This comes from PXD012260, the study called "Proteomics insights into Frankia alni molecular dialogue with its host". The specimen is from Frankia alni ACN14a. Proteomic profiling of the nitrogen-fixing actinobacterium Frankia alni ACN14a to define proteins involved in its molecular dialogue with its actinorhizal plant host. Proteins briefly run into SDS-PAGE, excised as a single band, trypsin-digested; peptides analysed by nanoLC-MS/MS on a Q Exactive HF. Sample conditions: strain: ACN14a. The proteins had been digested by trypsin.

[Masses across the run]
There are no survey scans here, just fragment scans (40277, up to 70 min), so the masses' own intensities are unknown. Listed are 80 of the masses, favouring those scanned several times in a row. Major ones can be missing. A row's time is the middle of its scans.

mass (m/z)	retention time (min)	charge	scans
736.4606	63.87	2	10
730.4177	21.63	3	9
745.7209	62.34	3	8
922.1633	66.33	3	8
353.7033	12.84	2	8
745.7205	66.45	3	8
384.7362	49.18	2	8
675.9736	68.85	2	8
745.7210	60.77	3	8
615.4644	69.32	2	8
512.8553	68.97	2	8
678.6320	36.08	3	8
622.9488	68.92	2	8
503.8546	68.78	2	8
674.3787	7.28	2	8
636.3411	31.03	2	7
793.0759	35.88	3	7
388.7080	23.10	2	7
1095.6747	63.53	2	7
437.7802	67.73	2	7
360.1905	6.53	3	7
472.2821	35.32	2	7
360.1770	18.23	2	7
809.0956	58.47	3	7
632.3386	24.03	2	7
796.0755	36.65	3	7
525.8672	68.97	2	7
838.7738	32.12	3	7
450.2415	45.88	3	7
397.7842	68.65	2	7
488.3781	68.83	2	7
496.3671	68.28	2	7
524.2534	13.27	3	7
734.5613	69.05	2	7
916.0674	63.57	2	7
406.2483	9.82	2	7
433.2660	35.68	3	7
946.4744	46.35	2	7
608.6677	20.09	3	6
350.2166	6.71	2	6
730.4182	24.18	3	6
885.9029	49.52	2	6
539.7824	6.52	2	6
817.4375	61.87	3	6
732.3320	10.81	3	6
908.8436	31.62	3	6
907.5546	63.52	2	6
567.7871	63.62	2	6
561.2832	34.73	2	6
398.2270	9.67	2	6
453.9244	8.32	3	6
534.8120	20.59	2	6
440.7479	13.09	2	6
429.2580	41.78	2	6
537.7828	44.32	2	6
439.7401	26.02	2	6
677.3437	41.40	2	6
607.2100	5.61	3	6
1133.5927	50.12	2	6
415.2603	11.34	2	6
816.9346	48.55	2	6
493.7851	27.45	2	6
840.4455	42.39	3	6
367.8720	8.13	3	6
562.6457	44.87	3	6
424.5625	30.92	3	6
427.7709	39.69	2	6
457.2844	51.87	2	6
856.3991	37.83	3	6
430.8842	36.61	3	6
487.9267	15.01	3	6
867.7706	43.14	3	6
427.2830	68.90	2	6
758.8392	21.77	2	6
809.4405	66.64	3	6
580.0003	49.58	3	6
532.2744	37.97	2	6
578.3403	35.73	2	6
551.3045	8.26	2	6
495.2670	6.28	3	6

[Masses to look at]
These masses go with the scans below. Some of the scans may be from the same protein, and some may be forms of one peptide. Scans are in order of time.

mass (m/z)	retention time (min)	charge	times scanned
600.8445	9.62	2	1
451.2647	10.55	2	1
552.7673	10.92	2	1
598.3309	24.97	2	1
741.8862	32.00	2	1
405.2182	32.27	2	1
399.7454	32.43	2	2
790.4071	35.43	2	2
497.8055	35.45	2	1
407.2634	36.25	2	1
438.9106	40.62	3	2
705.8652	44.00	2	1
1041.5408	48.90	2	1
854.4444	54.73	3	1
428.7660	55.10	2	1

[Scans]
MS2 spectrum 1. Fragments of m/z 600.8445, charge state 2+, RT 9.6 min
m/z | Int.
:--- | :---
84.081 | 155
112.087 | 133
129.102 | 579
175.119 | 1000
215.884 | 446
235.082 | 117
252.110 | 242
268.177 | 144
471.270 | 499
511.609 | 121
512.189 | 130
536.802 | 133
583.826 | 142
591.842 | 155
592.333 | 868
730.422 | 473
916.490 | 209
Likeliest peptide: KRADTAAQALR (90%)
Source protein: Sensory transduction histidine kinase (FRAAL0651, Q0RSX9)
What each peak is:
175.119  y1
730.422  y7
916.490  y9
536.802  y10²⁺
471.270  b4
268.177  b2-NH3
591.842  prec-H2O²⁺
592.333  prec-NH3²⁺
84.081  immonium K-NH3
112.087  immonium R-NH3

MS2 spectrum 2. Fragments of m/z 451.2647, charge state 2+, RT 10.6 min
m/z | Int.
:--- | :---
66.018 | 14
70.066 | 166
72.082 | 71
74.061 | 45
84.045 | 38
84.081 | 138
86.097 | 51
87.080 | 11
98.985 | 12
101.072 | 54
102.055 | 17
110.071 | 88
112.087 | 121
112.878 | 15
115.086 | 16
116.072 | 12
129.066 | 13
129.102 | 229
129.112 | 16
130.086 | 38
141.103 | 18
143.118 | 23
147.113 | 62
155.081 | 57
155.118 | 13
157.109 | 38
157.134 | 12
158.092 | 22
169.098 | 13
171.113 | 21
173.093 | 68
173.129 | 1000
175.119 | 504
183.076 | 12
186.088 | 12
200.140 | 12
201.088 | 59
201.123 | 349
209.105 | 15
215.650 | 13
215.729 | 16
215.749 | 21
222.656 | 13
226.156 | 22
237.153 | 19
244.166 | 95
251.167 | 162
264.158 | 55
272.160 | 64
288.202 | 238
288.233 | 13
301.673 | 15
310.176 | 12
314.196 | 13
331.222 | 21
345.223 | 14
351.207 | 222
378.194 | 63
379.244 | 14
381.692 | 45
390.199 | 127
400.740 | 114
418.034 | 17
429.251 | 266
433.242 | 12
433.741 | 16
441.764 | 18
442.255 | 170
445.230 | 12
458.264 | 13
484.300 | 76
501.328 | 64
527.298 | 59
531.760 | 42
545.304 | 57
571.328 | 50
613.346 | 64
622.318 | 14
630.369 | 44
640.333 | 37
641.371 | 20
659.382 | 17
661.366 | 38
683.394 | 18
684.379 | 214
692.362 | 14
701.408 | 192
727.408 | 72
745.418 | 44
Likeliest peptide: TVAEAVRR (99%)
Source protein: Sensory transduction histidine kinase (FRAAL0651, Q0RSX9)
What each peak is:
175.119  y1
331.222  y2
501.328  y4
251.167  y4²⁺
630.369  y5
701.408  y6
351.207  y6²⁺
400.740  y7²⁺
201.123  b2
272.160  b3
727.408  b7
157.109  y1-H2O
158.092  y1-NH3
314.196  y2-NH3
484.300  y4-NH3
613.346  y5-NH3
683.394  y6-H2O
684.379  y6-NH3
74.061  a1
173.129  a2
244.166  a3
442.255  prec-H2O²⁺
143.118  VA-CO internal
171.113  VA internal
173.093  AE-CO internal
183.076  AE-H2O internal
201.088  AE internal
72.082  immonium V
84.045  immonium E-H2O
102.055  immonium E
112.087  immonium R-NH3
129.112  immonium R

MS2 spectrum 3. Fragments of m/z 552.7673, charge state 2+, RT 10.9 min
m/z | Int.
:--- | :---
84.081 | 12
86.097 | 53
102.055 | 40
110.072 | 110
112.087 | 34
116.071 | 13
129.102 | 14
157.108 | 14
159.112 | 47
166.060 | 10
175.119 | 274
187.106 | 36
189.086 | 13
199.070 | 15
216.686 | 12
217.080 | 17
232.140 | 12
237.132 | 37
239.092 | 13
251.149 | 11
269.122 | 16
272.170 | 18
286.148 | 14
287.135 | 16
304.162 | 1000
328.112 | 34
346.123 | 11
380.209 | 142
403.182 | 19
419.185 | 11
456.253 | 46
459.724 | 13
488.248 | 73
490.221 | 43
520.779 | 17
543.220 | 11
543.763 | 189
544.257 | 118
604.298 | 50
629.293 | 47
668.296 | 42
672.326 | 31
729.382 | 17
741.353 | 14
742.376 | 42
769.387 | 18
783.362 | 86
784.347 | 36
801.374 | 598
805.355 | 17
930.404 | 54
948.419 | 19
Likeliest peptide: ESELRADER (99%)
Source protein: Sensory transduction histidine kinase (FRAAL0651, Q0RSX9)
What each peak is:
175.119  y1
304.162  y2
419.185  y3
490.221  y4
380.209  y6²⁺
488.248  y8²⁺
217.080  b2
346.123  b3
801.374  b7
930.404  b8
157.108  y1-H2O
286.148  y2-H2O
287.135  y2-NH3
629.293  y5-NH3
742.376  y6-NH3
199.070  b2-H2O
328.112  b3-H2O
783.362  b7-H2O
784.347  b7-NH3
102.055  a1
189.086  a2
543.763  prec-H2O²⁺
544.257  prec-NH3²⁺
456.253  LRAD internal
86.097  immonium L/I
112.087  immonium R-NH3

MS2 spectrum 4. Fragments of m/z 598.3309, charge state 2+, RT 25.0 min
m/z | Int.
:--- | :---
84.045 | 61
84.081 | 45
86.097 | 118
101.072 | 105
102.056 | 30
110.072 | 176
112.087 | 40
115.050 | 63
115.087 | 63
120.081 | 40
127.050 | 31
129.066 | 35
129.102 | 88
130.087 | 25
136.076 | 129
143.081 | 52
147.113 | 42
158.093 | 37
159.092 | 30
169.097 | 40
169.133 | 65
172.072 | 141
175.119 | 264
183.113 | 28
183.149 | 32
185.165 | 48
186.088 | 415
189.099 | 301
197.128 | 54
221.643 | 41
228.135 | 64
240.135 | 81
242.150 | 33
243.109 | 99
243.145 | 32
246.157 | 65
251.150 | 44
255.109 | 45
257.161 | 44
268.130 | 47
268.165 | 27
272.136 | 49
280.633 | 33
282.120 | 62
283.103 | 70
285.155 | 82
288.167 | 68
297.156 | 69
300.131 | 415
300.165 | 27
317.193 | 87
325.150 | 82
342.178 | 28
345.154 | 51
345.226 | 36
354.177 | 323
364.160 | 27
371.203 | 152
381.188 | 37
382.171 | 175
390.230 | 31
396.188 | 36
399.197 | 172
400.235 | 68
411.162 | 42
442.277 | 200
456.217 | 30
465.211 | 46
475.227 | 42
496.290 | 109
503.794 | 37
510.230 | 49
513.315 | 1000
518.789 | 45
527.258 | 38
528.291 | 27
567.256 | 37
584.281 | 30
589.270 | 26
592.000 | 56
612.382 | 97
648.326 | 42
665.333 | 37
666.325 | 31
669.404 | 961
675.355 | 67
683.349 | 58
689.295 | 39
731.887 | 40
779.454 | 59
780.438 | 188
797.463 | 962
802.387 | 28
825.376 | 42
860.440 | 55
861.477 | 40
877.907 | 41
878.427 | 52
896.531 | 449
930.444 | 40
Likeliest peptide: GGGQVQGVPVAAR (99%)
Source protein: 5'-3' exonuclease (FRAAL3760, Q0RJA9)
What each peak is:
175.119  y1
246.157  y2
317.193  y3
513.315  y5
612.382  y6
669.404  y7
797.463  y8
896.531  y9
115.050  b2
172.072  b3
300.131  b4
399.197  b5
527.258  b6
584.281  b7
683.349  b8
158.093  y1-NH3
300.165  y3-NH3
496.290  y5-NH3
780.438  y8-NH3
282.120  b4-H2O
283.103  b4-NH3
381.188  b5-H2O
382.171  b5-NH3
510.230  b6-NH3
567.256  b7-NH3
665.333  b8-H2O
666.325  b8-NH3
272.136  a4
371.203  a5
115.087  AA-CO internal
143.081  AA internal
169.133  VP-CO internal
186.088  GQ internal
197.128  VP internal
228.135  QV internal
242.150  VAA internal
243.109  GGQ internal
268.165  PVA internal
285.155  GQV internal
342.178  GGQV internal
84.045  immonium Q-NH3
101.072  immonium Q
112.087  immonium R-NH3

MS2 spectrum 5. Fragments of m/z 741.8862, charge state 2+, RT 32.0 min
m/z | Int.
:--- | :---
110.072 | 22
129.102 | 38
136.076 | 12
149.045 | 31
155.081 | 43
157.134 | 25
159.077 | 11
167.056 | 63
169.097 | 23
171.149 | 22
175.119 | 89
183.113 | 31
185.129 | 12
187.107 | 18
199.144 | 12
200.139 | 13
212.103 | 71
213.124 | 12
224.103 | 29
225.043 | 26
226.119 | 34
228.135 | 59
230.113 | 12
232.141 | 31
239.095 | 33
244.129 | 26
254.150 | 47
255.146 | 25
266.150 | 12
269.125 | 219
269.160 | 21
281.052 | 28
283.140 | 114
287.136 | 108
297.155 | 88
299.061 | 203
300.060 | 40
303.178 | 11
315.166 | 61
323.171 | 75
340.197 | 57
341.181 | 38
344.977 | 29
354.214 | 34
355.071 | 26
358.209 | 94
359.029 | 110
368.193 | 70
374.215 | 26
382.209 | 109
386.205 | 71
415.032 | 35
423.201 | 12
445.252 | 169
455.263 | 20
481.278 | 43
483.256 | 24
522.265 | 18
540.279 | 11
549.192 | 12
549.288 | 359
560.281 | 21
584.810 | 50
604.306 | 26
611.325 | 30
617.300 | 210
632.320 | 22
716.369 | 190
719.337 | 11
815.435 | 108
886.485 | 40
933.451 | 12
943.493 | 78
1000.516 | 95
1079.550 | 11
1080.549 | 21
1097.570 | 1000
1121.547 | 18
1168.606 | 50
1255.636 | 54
Likeliest peptide: AGVSAPGGAVVGDAAAGR (99%)
Source protein: 5'-3' exonuclease (FRAAL3760, Q0RJA9)
What each peak is:
175.119  y1
232.141  y2
303.178  y3
374.215  y4
445.252  y5
560.281  y6
617.300  y7
716.369  y8
815.435  y9
943.493  y11
1000.516  y12
1097.570  y13
549.288  y13²⁺
1168.606  y14
584.810  y14²⁺
1255.636  y15
228.135  b3
315.166  b4
386.205  b5
483.256  b6
540.279  b7
1079.550  y13-H2O
1080.549  y13-NH3
297.155  b4-H2O
368.193  b5-H2O
522.265  b7-H2O
200.139  a3
358.209  a5
455.263  a6
155.081  PG internal
159.077  SA internal
169.097  AP internal
171.149  VV-CO internal
187.107  VS internal
199.144  VV internal
212.103  PGG internal
226.119  APG internal
244.129  GVS internal
283.140  APGG internal
382.209  PGGAV internal
481.278  PGGAVV internal

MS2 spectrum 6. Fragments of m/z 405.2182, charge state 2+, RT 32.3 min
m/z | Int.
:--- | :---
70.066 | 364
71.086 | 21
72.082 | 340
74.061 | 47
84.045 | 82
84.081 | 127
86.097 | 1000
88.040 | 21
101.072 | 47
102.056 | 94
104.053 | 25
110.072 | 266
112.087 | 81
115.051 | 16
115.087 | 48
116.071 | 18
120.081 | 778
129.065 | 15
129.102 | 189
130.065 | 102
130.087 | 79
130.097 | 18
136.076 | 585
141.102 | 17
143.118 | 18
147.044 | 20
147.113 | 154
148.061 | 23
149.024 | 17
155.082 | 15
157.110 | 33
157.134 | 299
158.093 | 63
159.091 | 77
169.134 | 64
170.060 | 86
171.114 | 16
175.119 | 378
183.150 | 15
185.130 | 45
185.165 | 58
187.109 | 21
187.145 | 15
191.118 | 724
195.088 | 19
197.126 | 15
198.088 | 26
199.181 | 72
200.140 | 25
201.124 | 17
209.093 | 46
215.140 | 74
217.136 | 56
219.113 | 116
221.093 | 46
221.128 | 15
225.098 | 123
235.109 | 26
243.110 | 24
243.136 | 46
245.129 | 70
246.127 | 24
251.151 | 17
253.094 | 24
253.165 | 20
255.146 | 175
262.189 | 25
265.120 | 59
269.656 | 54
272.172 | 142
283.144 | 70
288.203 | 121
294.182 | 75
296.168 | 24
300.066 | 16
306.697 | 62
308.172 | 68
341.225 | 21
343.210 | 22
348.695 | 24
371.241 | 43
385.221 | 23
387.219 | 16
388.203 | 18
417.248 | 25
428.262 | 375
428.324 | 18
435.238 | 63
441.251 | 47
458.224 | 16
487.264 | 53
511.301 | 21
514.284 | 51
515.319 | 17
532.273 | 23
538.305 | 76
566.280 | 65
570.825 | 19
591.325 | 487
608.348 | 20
Likeliest peptide: AFYGVPR (99%)
Source protein: 5'-3' exonuclease (FRAAL3760, Q0RJA9)
What each peak is:
175.119  y1
272.172  y2
371.241  y3
428.262  y4
591.325  y5
296.168  y5²⁺
219.113  b2
157.110  y1-H2O
158.093  y1-NH3
255.146  y2-NH3
191.118  a2
221.093  YG internal
70.066  immonium P
72.082  immonium V
112.087  immonium R-NH3
120.081  immonium F
136.076  immonium Y

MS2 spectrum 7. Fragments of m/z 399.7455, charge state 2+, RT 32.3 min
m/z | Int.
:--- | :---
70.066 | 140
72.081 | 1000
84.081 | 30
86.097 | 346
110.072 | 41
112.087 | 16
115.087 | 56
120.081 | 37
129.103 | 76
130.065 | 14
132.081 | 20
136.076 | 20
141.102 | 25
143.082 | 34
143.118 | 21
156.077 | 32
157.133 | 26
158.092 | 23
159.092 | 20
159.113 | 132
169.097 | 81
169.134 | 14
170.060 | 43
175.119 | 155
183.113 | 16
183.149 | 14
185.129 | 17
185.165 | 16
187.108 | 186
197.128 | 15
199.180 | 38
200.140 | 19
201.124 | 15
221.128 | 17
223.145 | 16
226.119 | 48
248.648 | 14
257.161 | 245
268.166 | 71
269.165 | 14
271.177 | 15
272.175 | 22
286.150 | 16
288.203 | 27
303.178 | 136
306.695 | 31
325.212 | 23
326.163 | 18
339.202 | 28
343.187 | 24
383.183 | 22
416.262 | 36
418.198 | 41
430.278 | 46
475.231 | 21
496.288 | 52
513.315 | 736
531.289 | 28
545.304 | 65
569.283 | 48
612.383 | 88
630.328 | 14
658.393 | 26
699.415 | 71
Likeliest peptide: VSVPQLR (99%)
Source protein: Uncharacterized protein (FRAAL4239, Q0RHZ2)
What each peak is:
175.119  y1
288.203  y2
416.262  y3
513.315  y4
257.161  y4²⁺
612.383  y5
306.695  y5²⁺
699.415  y6
187.108  b2
158.092  y1-NH3
271.177  y2-NH3
496.288  y4-NH3
248.648  y4-NH3²⁺
169.097  b2-H2O
268.166  b3-H2O
159.113  a2
169.134  VP-CO internal
197.128  VP internal
226.119  PQ internal
339.202  PQL internal
70.066  immonium P
72.081  immonium V
86.097  immonium L/I
112.087  immonium R-NH3

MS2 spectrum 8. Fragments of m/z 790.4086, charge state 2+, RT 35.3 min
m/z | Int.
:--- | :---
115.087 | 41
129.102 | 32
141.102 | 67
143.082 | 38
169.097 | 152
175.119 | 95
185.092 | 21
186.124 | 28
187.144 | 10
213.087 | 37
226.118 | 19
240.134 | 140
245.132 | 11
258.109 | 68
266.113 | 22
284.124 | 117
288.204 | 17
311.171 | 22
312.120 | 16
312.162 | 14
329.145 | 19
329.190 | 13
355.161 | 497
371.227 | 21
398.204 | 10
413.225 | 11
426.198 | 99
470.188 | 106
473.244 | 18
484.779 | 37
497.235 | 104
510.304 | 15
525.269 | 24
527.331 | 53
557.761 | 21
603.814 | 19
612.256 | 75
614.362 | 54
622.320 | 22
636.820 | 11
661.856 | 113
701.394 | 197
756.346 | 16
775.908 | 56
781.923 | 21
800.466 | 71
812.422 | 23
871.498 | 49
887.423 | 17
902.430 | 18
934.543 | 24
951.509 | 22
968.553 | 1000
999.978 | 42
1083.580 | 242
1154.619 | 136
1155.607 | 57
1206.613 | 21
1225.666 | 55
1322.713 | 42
Likeliest peptide: AADPAADPAVSSPAALR (99%)
Source protein: Uncharacterized protein (FRAAL4239, Q0RHZ2)
What each peak is:
175.119  y1
288.204  y2
527.331  y5
614.362  y6
701.394  y7
800.466  y8
871.498  y9
968.553  y10
484.779  y10²⁺
1083.580  y11
1154.619  y12
1225.666  y13
1322.713  y14
661.856  y14²⁺
143.082  b2
258.109  b3
355.161  b4
426.198  b5
497.235  b6
612.256  b7
510.304  y5-NH3
115.087  a2
398.204  a5
141.102  PA-CO internal
169.097  PA internal
185.092  SP internal
213.087  DP internal
240.134  PAA internal
284.124  ADP internal

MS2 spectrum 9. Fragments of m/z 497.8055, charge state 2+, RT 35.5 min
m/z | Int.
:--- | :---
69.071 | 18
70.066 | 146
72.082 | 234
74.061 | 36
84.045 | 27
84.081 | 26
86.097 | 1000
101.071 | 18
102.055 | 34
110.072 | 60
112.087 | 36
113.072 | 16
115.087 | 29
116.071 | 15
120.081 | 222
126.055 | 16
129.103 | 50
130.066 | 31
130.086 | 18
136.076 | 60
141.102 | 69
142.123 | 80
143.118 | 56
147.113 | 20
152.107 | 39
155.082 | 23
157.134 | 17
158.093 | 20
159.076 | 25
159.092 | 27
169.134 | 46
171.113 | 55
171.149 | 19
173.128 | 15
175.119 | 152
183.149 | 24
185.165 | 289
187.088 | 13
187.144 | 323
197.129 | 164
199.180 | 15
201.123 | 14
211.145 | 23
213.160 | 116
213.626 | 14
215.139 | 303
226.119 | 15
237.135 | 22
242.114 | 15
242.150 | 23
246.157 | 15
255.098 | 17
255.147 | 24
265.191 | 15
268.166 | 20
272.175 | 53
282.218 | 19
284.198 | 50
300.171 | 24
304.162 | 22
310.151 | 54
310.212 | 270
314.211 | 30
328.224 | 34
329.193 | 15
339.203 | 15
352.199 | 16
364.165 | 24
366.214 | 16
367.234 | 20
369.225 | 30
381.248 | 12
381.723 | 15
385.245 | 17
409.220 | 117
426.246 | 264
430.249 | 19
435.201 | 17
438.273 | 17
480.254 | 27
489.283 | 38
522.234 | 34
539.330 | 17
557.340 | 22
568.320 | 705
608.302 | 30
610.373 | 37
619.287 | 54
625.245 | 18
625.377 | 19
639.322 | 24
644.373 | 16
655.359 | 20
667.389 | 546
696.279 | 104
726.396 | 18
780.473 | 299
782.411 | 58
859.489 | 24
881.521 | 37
Likeliest peptide: LTIVAAPGPR (99%)
Source protein: Uncharacterized protein (FRAAL4239, Q0RHZ2)
What each peak is:
175.119  y1
272.175  y2
329.193  y3
426.246  y4
568.320  y6
667.389  y7
780.473  y8
881.521  y9
215.139  b2
328.224  b3
158.093  y1-NH3
255.147  y2-NH3
409.220  y4-NH3
480.254  y5-NH3
197.129  b2-H2O
310.212  b3-H2O
187.144  a2
143.118  VA-CO internal
155.082  PG internal
171.113  VA internal
185.165  IV-CO internal
213.160  IV internal
226.119  APG internal
242.150  VAA internal
284.198  IVA internal
339.203  VAAP internal
385.245  TIVA internal
70.066  immonium P
72.082  immonium V
74.061  immonium T
86.097  immonium L/I
112.087  immonium R-NH3
Likely interfering peptide: VHYIAAAFPSAC(cam)GK (3+, m/z 497.92): y1 147.113, b2 237.135, y3 364.165, y4 435.201, y5 522.234, y6 619.287, b6 655.359, b7 726.396

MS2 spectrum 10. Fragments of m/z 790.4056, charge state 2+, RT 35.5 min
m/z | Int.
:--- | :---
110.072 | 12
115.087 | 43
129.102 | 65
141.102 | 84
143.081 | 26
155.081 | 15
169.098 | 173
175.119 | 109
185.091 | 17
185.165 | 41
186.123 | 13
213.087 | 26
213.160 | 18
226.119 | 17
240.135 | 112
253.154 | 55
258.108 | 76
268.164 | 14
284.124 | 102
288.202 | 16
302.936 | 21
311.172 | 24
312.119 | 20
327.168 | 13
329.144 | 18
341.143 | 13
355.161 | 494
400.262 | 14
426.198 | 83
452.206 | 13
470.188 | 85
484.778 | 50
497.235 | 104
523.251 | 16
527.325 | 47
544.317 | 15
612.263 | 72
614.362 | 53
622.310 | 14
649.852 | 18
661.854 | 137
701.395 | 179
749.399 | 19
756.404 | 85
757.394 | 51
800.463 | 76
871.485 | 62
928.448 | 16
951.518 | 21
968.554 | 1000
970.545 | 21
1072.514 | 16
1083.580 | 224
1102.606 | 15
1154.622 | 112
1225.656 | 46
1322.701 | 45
Same precursor as scan 8 and at about the same time. The peaks in common include that scan's y8, y10, y10²⁺, y11, y12, y13, y14 and y14²⁺.
Likeliest peptide: AADPAADPAVSSPAALR (99%)
Source protein: Uncharacterized protein (FRAAL4239, Q0RHZ2)
What each peak is:
175.119  y1
288.202  y2
527.325  y5
614.362  y6
701.395  y7
800.463  y8
968.554  y10
484.778  y10²⁺
1083.580  y11
1154.622  y12
1225.656  y13
1322.701  y14
661.854  y14²⁺
143.081  b2
258.108  b3
355.161  b4
426.198  b5
497.235  b6
612.263  b7
951.518  y10-NH3
115.087  a2
327.168  a4
141.102  PA-CO internal
169.098  PA internal
185.091  SP internal
213.087  DP internal
240.135  PAA internal
268.164  PAV internal
284.124  ADP internal
523.251  PAADPA internal

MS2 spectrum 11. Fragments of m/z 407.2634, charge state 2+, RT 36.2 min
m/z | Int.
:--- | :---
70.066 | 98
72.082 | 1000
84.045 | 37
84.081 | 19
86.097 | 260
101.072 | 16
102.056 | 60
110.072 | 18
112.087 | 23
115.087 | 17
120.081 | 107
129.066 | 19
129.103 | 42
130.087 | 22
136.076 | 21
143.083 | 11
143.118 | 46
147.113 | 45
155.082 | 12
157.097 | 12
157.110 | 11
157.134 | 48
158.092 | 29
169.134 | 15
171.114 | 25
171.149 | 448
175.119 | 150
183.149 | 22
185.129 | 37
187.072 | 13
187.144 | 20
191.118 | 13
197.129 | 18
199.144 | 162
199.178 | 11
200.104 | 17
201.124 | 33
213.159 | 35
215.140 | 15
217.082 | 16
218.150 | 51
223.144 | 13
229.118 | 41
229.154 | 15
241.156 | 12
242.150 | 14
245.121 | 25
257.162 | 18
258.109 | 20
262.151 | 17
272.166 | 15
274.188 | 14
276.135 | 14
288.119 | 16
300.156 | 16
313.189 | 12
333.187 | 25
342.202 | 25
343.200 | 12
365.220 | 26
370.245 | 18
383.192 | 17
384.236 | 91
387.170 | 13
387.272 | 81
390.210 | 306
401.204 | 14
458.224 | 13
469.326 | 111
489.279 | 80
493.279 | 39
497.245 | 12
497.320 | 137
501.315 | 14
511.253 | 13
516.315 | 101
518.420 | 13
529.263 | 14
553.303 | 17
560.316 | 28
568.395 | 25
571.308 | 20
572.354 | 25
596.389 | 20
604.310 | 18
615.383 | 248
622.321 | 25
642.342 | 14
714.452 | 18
Likeliest peptide: VVVELVR (99%)
Source protein: Creatininase (FRAAL5874, Q0RDH0)
What each peak is:
175.119  y1
274.188  y2
387.272  y3
516.315  y4
615.383  y5
714.452  y6
199.144  b2
157.110  y1-H2O
158.092  y1-NH3
257.162  y2-NH3
370.245  y3-NH3
171.149  a2
201.124  VE-CO internal
213.159  LV internal
229.118  VE internal
342.202  VEL internal
72.082  immonium V
84.045  immonium E-H2O
86.097  immonium L/I
102.056  immonium E
112.087  immonium R-NH3
Likely interfering peptide: RLGGLVEGAFAK (3+, m/z 406.57): y1 147.113, y2 218.150, y3 365.220, b4 384.236, y5 493.279, b5 497.320, b6 596.389, y6 622.321

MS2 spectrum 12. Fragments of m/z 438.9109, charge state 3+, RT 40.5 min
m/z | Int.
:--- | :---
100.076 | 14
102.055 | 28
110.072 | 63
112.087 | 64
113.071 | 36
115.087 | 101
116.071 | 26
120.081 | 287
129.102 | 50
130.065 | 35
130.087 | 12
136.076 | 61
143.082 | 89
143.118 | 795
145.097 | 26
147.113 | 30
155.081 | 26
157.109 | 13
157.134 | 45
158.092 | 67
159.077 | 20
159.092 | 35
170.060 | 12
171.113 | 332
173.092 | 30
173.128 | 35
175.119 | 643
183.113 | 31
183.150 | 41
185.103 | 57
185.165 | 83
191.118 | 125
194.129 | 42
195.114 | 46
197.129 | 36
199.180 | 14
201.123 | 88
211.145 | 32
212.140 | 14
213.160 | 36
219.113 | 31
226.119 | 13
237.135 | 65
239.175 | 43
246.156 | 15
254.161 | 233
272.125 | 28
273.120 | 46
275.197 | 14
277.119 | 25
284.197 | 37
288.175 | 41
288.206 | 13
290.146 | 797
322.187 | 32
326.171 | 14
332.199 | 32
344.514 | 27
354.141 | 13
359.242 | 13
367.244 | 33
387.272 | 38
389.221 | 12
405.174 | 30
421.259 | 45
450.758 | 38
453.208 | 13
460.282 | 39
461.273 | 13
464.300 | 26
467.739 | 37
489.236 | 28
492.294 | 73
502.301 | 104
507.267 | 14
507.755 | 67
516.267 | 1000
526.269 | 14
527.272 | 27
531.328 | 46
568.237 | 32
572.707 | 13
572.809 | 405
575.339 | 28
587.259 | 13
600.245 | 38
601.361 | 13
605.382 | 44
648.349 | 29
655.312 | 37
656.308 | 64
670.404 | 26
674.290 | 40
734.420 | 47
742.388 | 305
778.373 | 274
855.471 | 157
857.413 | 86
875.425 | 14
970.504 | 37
Likeliest peptide: GLLPRPLYDDR (99%)
Source protein: Sensory transduction histidine kinase (FRAAL0651, Q0RSX9)
What each peak is:
175.119  y1
290.146  y2
405.174  y3
568.237  y4
778.373  y6
467.739  y7²⁺
516.267  y8²⁺
344.514  y8³⁺
572.809  y9²⁺
171.113  b2
284.197  b3
157.109  y1-H2O
158.092  y1-NH3
273.120  y2-NH3
507.267  y8-H2O²⁺
507.755  y8-NH3²⁺
143.118  a2
183.150  LP-CO internal
211.145  LP internal
254.161  PR internal
367.244  LPR internal
464.300  LPRP internal
489.236  PLYD internal
742.388  PRPLYD internal
112.087  immonium R-NH3
136.076  immonium Y
Likely interfering peptide: RWDESIATLAR (3+, m/z 439.90): y2 246.156, y3 359.242, y5 531.328, b4 587.259, b5 674.290

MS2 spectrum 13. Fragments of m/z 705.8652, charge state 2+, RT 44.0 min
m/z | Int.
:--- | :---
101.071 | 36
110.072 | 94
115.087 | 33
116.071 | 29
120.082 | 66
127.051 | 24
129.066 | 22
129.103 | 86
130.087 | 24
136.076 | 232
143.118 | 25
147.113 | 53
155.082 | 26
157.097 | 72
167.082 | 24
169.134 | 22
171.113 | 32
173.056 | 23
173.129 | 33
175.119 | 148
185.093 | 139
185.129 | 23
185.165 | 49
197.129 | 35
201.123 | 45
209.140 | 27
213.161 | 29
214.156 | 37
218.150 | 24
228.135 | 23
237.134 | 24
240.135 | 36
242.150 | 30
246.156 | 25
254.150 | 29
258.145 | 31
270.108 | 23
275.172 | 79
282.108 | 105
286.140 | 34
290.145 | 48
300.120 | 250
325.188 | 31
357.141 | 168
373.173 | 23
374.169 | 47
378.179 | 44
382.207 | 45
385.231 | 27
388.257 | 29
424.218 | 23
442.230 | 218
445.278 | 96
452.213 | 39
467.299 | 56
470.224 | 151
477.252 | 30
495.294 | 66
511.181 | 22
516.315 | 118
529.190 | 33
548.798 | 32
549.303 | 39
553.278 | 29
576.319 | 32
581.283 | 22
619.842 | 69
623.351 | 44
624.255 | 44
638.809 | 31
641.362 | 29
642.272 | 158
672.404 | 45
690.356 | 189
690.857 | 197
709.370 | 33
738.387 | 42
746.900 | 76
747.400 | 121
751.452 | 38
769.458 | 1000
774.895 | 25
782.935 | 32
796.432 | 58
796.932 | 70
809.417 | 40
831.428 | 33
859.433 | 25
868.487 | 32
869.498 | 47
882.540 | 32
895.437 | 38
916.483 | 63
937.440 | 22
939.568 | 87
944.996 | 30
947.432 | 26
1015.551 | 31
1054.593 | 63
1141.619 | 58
Likeliest peptide: GDPSDGLPGVAGIGAK (99%)
Source protein: 5'-3' exonuclease (FRAAL3760, Q0RJA9)
What each peak is:
147.113  y1
218.150  y2
275.172  y3
388.257  y4
445.278  y5
516.315  y6
672.404  y8
769.458  y9
385.231  y9²⁺
882.540  y10
939.568  y11
1054.593  y12
1141.619  y13
619.842  y14²⁺
173.056  b2
270.108  b3
357.141  b4
529.190  b6
642.272  b7
129.103  y1-H2O
130.087  y1-NH3
201.123  y2-NH3
258.145  y3-NH3
511.181  b6-H2O
228.135  GVA internal
242.150  AGI internal
254.150  PGV internal
282.108  DPS-H2O internal
286.140  DGL internal
300.120  DPS internal
325.188  GLPG internal
373.173  SDGL internal
382.207  PGVAG internal
470.224  PSDGL internal
495.294  PGVAGI internal

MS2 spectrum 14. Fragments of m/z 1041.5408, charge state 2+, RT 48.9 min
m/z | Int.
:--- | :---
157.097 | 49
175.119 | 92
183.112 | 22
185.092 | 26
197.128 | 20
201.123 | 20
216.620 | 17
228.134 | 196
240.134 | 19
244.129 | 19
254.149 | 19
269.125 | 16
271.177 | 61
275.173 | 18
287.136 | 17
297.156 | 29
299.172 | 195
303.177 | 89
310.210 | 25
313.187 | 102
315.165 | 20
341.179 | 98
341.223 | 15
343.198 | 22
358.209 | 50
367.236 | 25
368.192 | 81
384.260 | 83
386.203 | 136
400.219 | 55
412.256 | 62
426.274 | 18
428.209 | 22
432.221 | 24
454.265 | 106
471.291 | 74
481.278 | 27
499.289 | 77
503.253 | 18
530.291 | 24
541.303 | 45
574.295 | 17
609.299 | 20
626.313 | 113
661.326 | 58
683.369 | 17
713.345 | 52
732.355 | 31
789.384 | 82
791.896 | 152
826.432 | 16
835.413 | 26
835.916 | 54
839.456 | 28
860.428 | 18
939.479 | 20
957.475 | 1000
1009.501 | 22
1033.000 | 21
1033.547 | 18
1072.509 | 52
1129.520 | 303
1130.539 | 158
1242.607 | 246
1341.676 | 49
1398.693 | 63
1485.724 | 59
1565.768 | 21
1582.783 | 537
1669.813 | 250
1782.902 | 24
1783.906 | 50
Likeliest peptide: GVAALSPSGVLGDPAGASAAEGAR as its M+1 isotope (99%)
Source protein: Creatininase (FRAAL5874, Q0RDH0)
What each peak is:
175.119  y1
303.177  y3
432.221  y4
503.253  y5
574.295  y6
661.326  y7
732.355  y8
789.384  y9
860.428  y10
957.475  y11
1072.509  y12
1129.520  y13
1242.607  y14
1341.676  y15
1398.693  y16
1485.724  y17
1582.783  y18
791.896  y18²⁺
1669.813  y19
835.413  y19²⁺
1782.902  y20
157.097  b2
228.134  b3
299.172  b4
412.256  b5
499.289  b6
683.369  b8
839.456  b10
1565.768  y18-NH3
481.278  b6-H2O
271.177  a4
384.260  a5
471.291  a6
183.112  LS-H2O internal
185.092  SP internal
201.123  LS internal
244.129  SGV internal
287.136  AGAS internal
297.156  PAGA internal
341.179  PSGV internal
343.198  AALS internal
454.265  PSGVL internal
835.916  y19²⁺ isotope
1783.906  y20 isotope

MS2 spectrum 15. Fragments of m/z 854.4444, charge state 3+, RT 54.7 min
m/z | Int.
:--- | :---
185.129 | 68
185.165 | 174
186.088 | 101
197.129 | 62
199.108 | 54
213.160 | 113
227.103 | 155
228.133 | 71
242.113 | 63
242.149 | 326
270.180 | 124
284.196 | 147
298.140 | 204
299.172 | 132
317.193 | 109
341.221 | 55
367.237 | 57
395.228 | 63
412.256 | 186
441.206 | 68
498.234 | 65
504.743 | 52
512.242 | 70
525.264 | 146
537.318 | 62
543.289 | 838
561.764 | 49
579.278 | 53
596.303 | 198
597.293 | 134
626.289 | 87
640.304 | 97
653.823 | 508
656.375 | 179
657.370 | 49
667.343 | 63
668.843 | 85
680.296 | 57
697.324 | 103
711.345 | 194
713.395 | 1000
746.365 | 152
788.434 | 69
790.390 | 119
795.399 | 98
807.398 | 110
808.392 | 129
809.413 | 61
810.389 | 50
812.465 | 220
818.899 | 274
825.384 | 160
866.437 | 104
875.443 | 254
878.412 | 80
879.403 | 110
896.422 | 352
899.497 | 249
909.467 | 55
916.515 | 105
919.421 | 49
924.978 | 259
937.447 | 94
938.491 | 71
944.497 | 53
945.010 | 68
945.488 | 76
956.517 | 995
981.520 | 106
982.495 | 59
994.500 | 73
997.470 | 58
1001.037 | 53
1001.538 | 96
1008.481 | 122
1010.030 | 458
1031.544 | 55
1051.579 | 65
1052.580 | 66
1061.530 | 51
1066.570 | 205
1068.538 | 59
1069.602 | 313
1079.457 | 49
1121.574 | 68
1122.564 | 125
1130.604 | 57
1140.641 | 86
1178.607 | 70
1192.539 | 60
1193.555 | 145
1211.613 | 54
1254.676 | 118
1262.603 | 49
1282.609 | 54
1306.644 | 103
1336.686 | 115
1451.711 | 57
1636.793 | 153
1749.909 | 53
Likeliest peptide: NAPGSAGAAGAAPEALNALGSVGIPEAAR as its M+1 isotope (99%)
Source protein: Uncharacterized protein (FRAAL4239, Q0RHZ2)
What each peak is:
317.193  y3
543.289  y5
656.375  y6
713.395  y7
812.465  y8
899.497  y9
956.517  y10
1069.602  y11
1140.641  y12
1254.676  y13
186.088  b2
498.234  b6
626.289  b8
697.324  b9
825.384  b11
896.422  b12
1193.555  b15
1306.644  b16
1051.579  y11-H2O
1052.580  y11-NH3
680.296  b9-NH3
878.412  b12-H2O
879.403  b12-NH3
185.129  AL internal
199.108  PE-CO internal
227.103  PE internal
228.133  LN internal
242.113  PGS internal
242.149  ALG internal
270.180  VGI internal
298.140  APE internal
299.172  ALN internal
367.237  VGIP internal
412.256  LNAL internal
525.264  PEALN internal
596.303  PEALNA internal

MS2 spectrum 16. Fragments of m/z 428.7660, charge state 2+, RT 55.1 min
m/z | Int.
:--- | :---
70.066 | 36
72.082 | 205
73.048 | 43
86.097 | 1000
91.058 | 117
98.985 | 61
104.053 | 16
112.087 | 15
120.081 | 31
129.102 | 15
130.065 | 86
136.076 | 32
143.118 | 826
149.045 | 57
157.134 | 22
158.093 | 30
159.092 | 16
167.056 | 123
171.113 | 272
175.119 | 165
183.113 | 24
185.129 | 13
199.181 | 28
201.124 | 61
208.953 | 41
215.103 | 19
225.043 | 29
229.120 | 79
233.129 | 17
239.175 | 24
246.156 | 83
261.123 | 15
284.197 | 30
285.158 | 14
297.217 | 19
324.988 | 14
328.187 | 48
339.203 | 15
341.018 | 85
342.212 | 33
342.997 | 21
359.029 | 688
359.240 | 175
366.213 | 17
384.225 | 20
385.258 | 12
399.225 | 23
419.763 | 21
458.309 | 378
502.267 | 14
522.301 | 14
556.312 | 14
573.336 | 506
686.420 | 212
Likeliest peptide: GLLDVLAR (99%)
Source protein: 5'-3' exonuclease (FRAAL3760, Q0RJA9)
What each peak is:
175.119  y1
246.156  y2
359.240  y3
458.309  y4
573.336  y5
686.420  y6
171.113  b2
284.197  b3
399.225  b4
158.093  y1-NH3
342.212  y3-NH3
556.312  y5-NH3
143.118  a2
419.763  prec-H2O²⁺
157.134  LA-CO internal
185.129  LA internal
201.124  LD-CO internal
215.103  DV internal
229.120  LD internal
328.187  LDV internal
72.082  immonium V
86.097  immonium L/I
112.087  immonium R-NH3

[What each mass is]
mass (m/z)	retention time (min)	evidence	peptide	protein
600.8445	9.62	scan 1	KRADTAAQALR	Sensory transduction histidine kinase (Q0RSX9)
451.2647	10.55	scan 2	TVAEAVRR	Sensory transduction histidine kinase (Q0RSX9)
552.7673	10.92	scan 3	ESELRADER	Sensory transduction histidine kinase (Q0RSX9)
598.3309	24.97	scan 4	GGGQVQGVPVAAR	5'-3' exonuclease (Q0RJA9)
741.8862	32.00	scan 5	AGVSAPGGAVVGDAAAGR	5'-3' exonuclease (Q0RJA9)
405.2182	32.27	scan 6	AFYGVPR	5'-3' exonuclease (Q0RJA9)
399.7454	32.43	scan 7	VSVPQLR	Uncharacterized protein (Q0RHZ2)
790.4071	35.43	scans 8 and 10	AADPAADPAVSSPAALR	Uncharacterized protein (Q0RHZ2)
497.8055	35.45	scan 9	LTIVAAPGPR	Uncharacterized protein (Q0RHZ2)
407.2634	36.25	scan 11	VVVELVR	Creatininase (Q0RDH0)
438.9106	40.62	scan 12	GLLPRPLYDDR	Sensory transduction histidine kinase (Q0RSX9)
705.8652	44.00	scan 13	GDPSDGLPGVAGIGAK	5'-3' exonuclease (Q0RJA9)
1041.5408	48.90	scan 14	GVAALSPSGVLGDPAGASAAEGAR as its M+1 isotope	Creatininase (Q0RDH0)
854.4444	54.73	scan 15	NAPGSAGAAGAAPEALNALGSVGIPEAAR as its M+1 isotope	Uncharacterized protein (Q0RHZ2)
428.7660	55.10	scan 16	GLLDVLAR	5'-3' exonuclease (Q0RJA9)

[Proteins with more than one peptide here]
- Scans 1, 2, 3 and 12: 4 peptides of Sensory transduction histidine kinase (FRAAL0651, Q0RSX9). These scans cover residues 44-51, 130-149 and 155-165 of its 388 residues.
- Scans 4, 5, 6, 13 and 16: 5 peptides of 5'-3' exonuclease (FRAAL3760, Q0RJA9). These scans cover residues 35-41, 56-63, 105-122, 243-258 and 309-321 of its 389 residues.
- Scans 7, 8, 9, 10 and 15: 4 peptides of Uncharacterized protein (FRAAL4239, Q0RHZ2). These scans cover residues 6-34, 65-91 and 166-172 of its 217 residues.
- Scans 11 and 14: 2 peptides of Creatininase (FRAAL5874, Q0RDH0). These scans cover residues 68-74 and 170-193 of its 227 residues.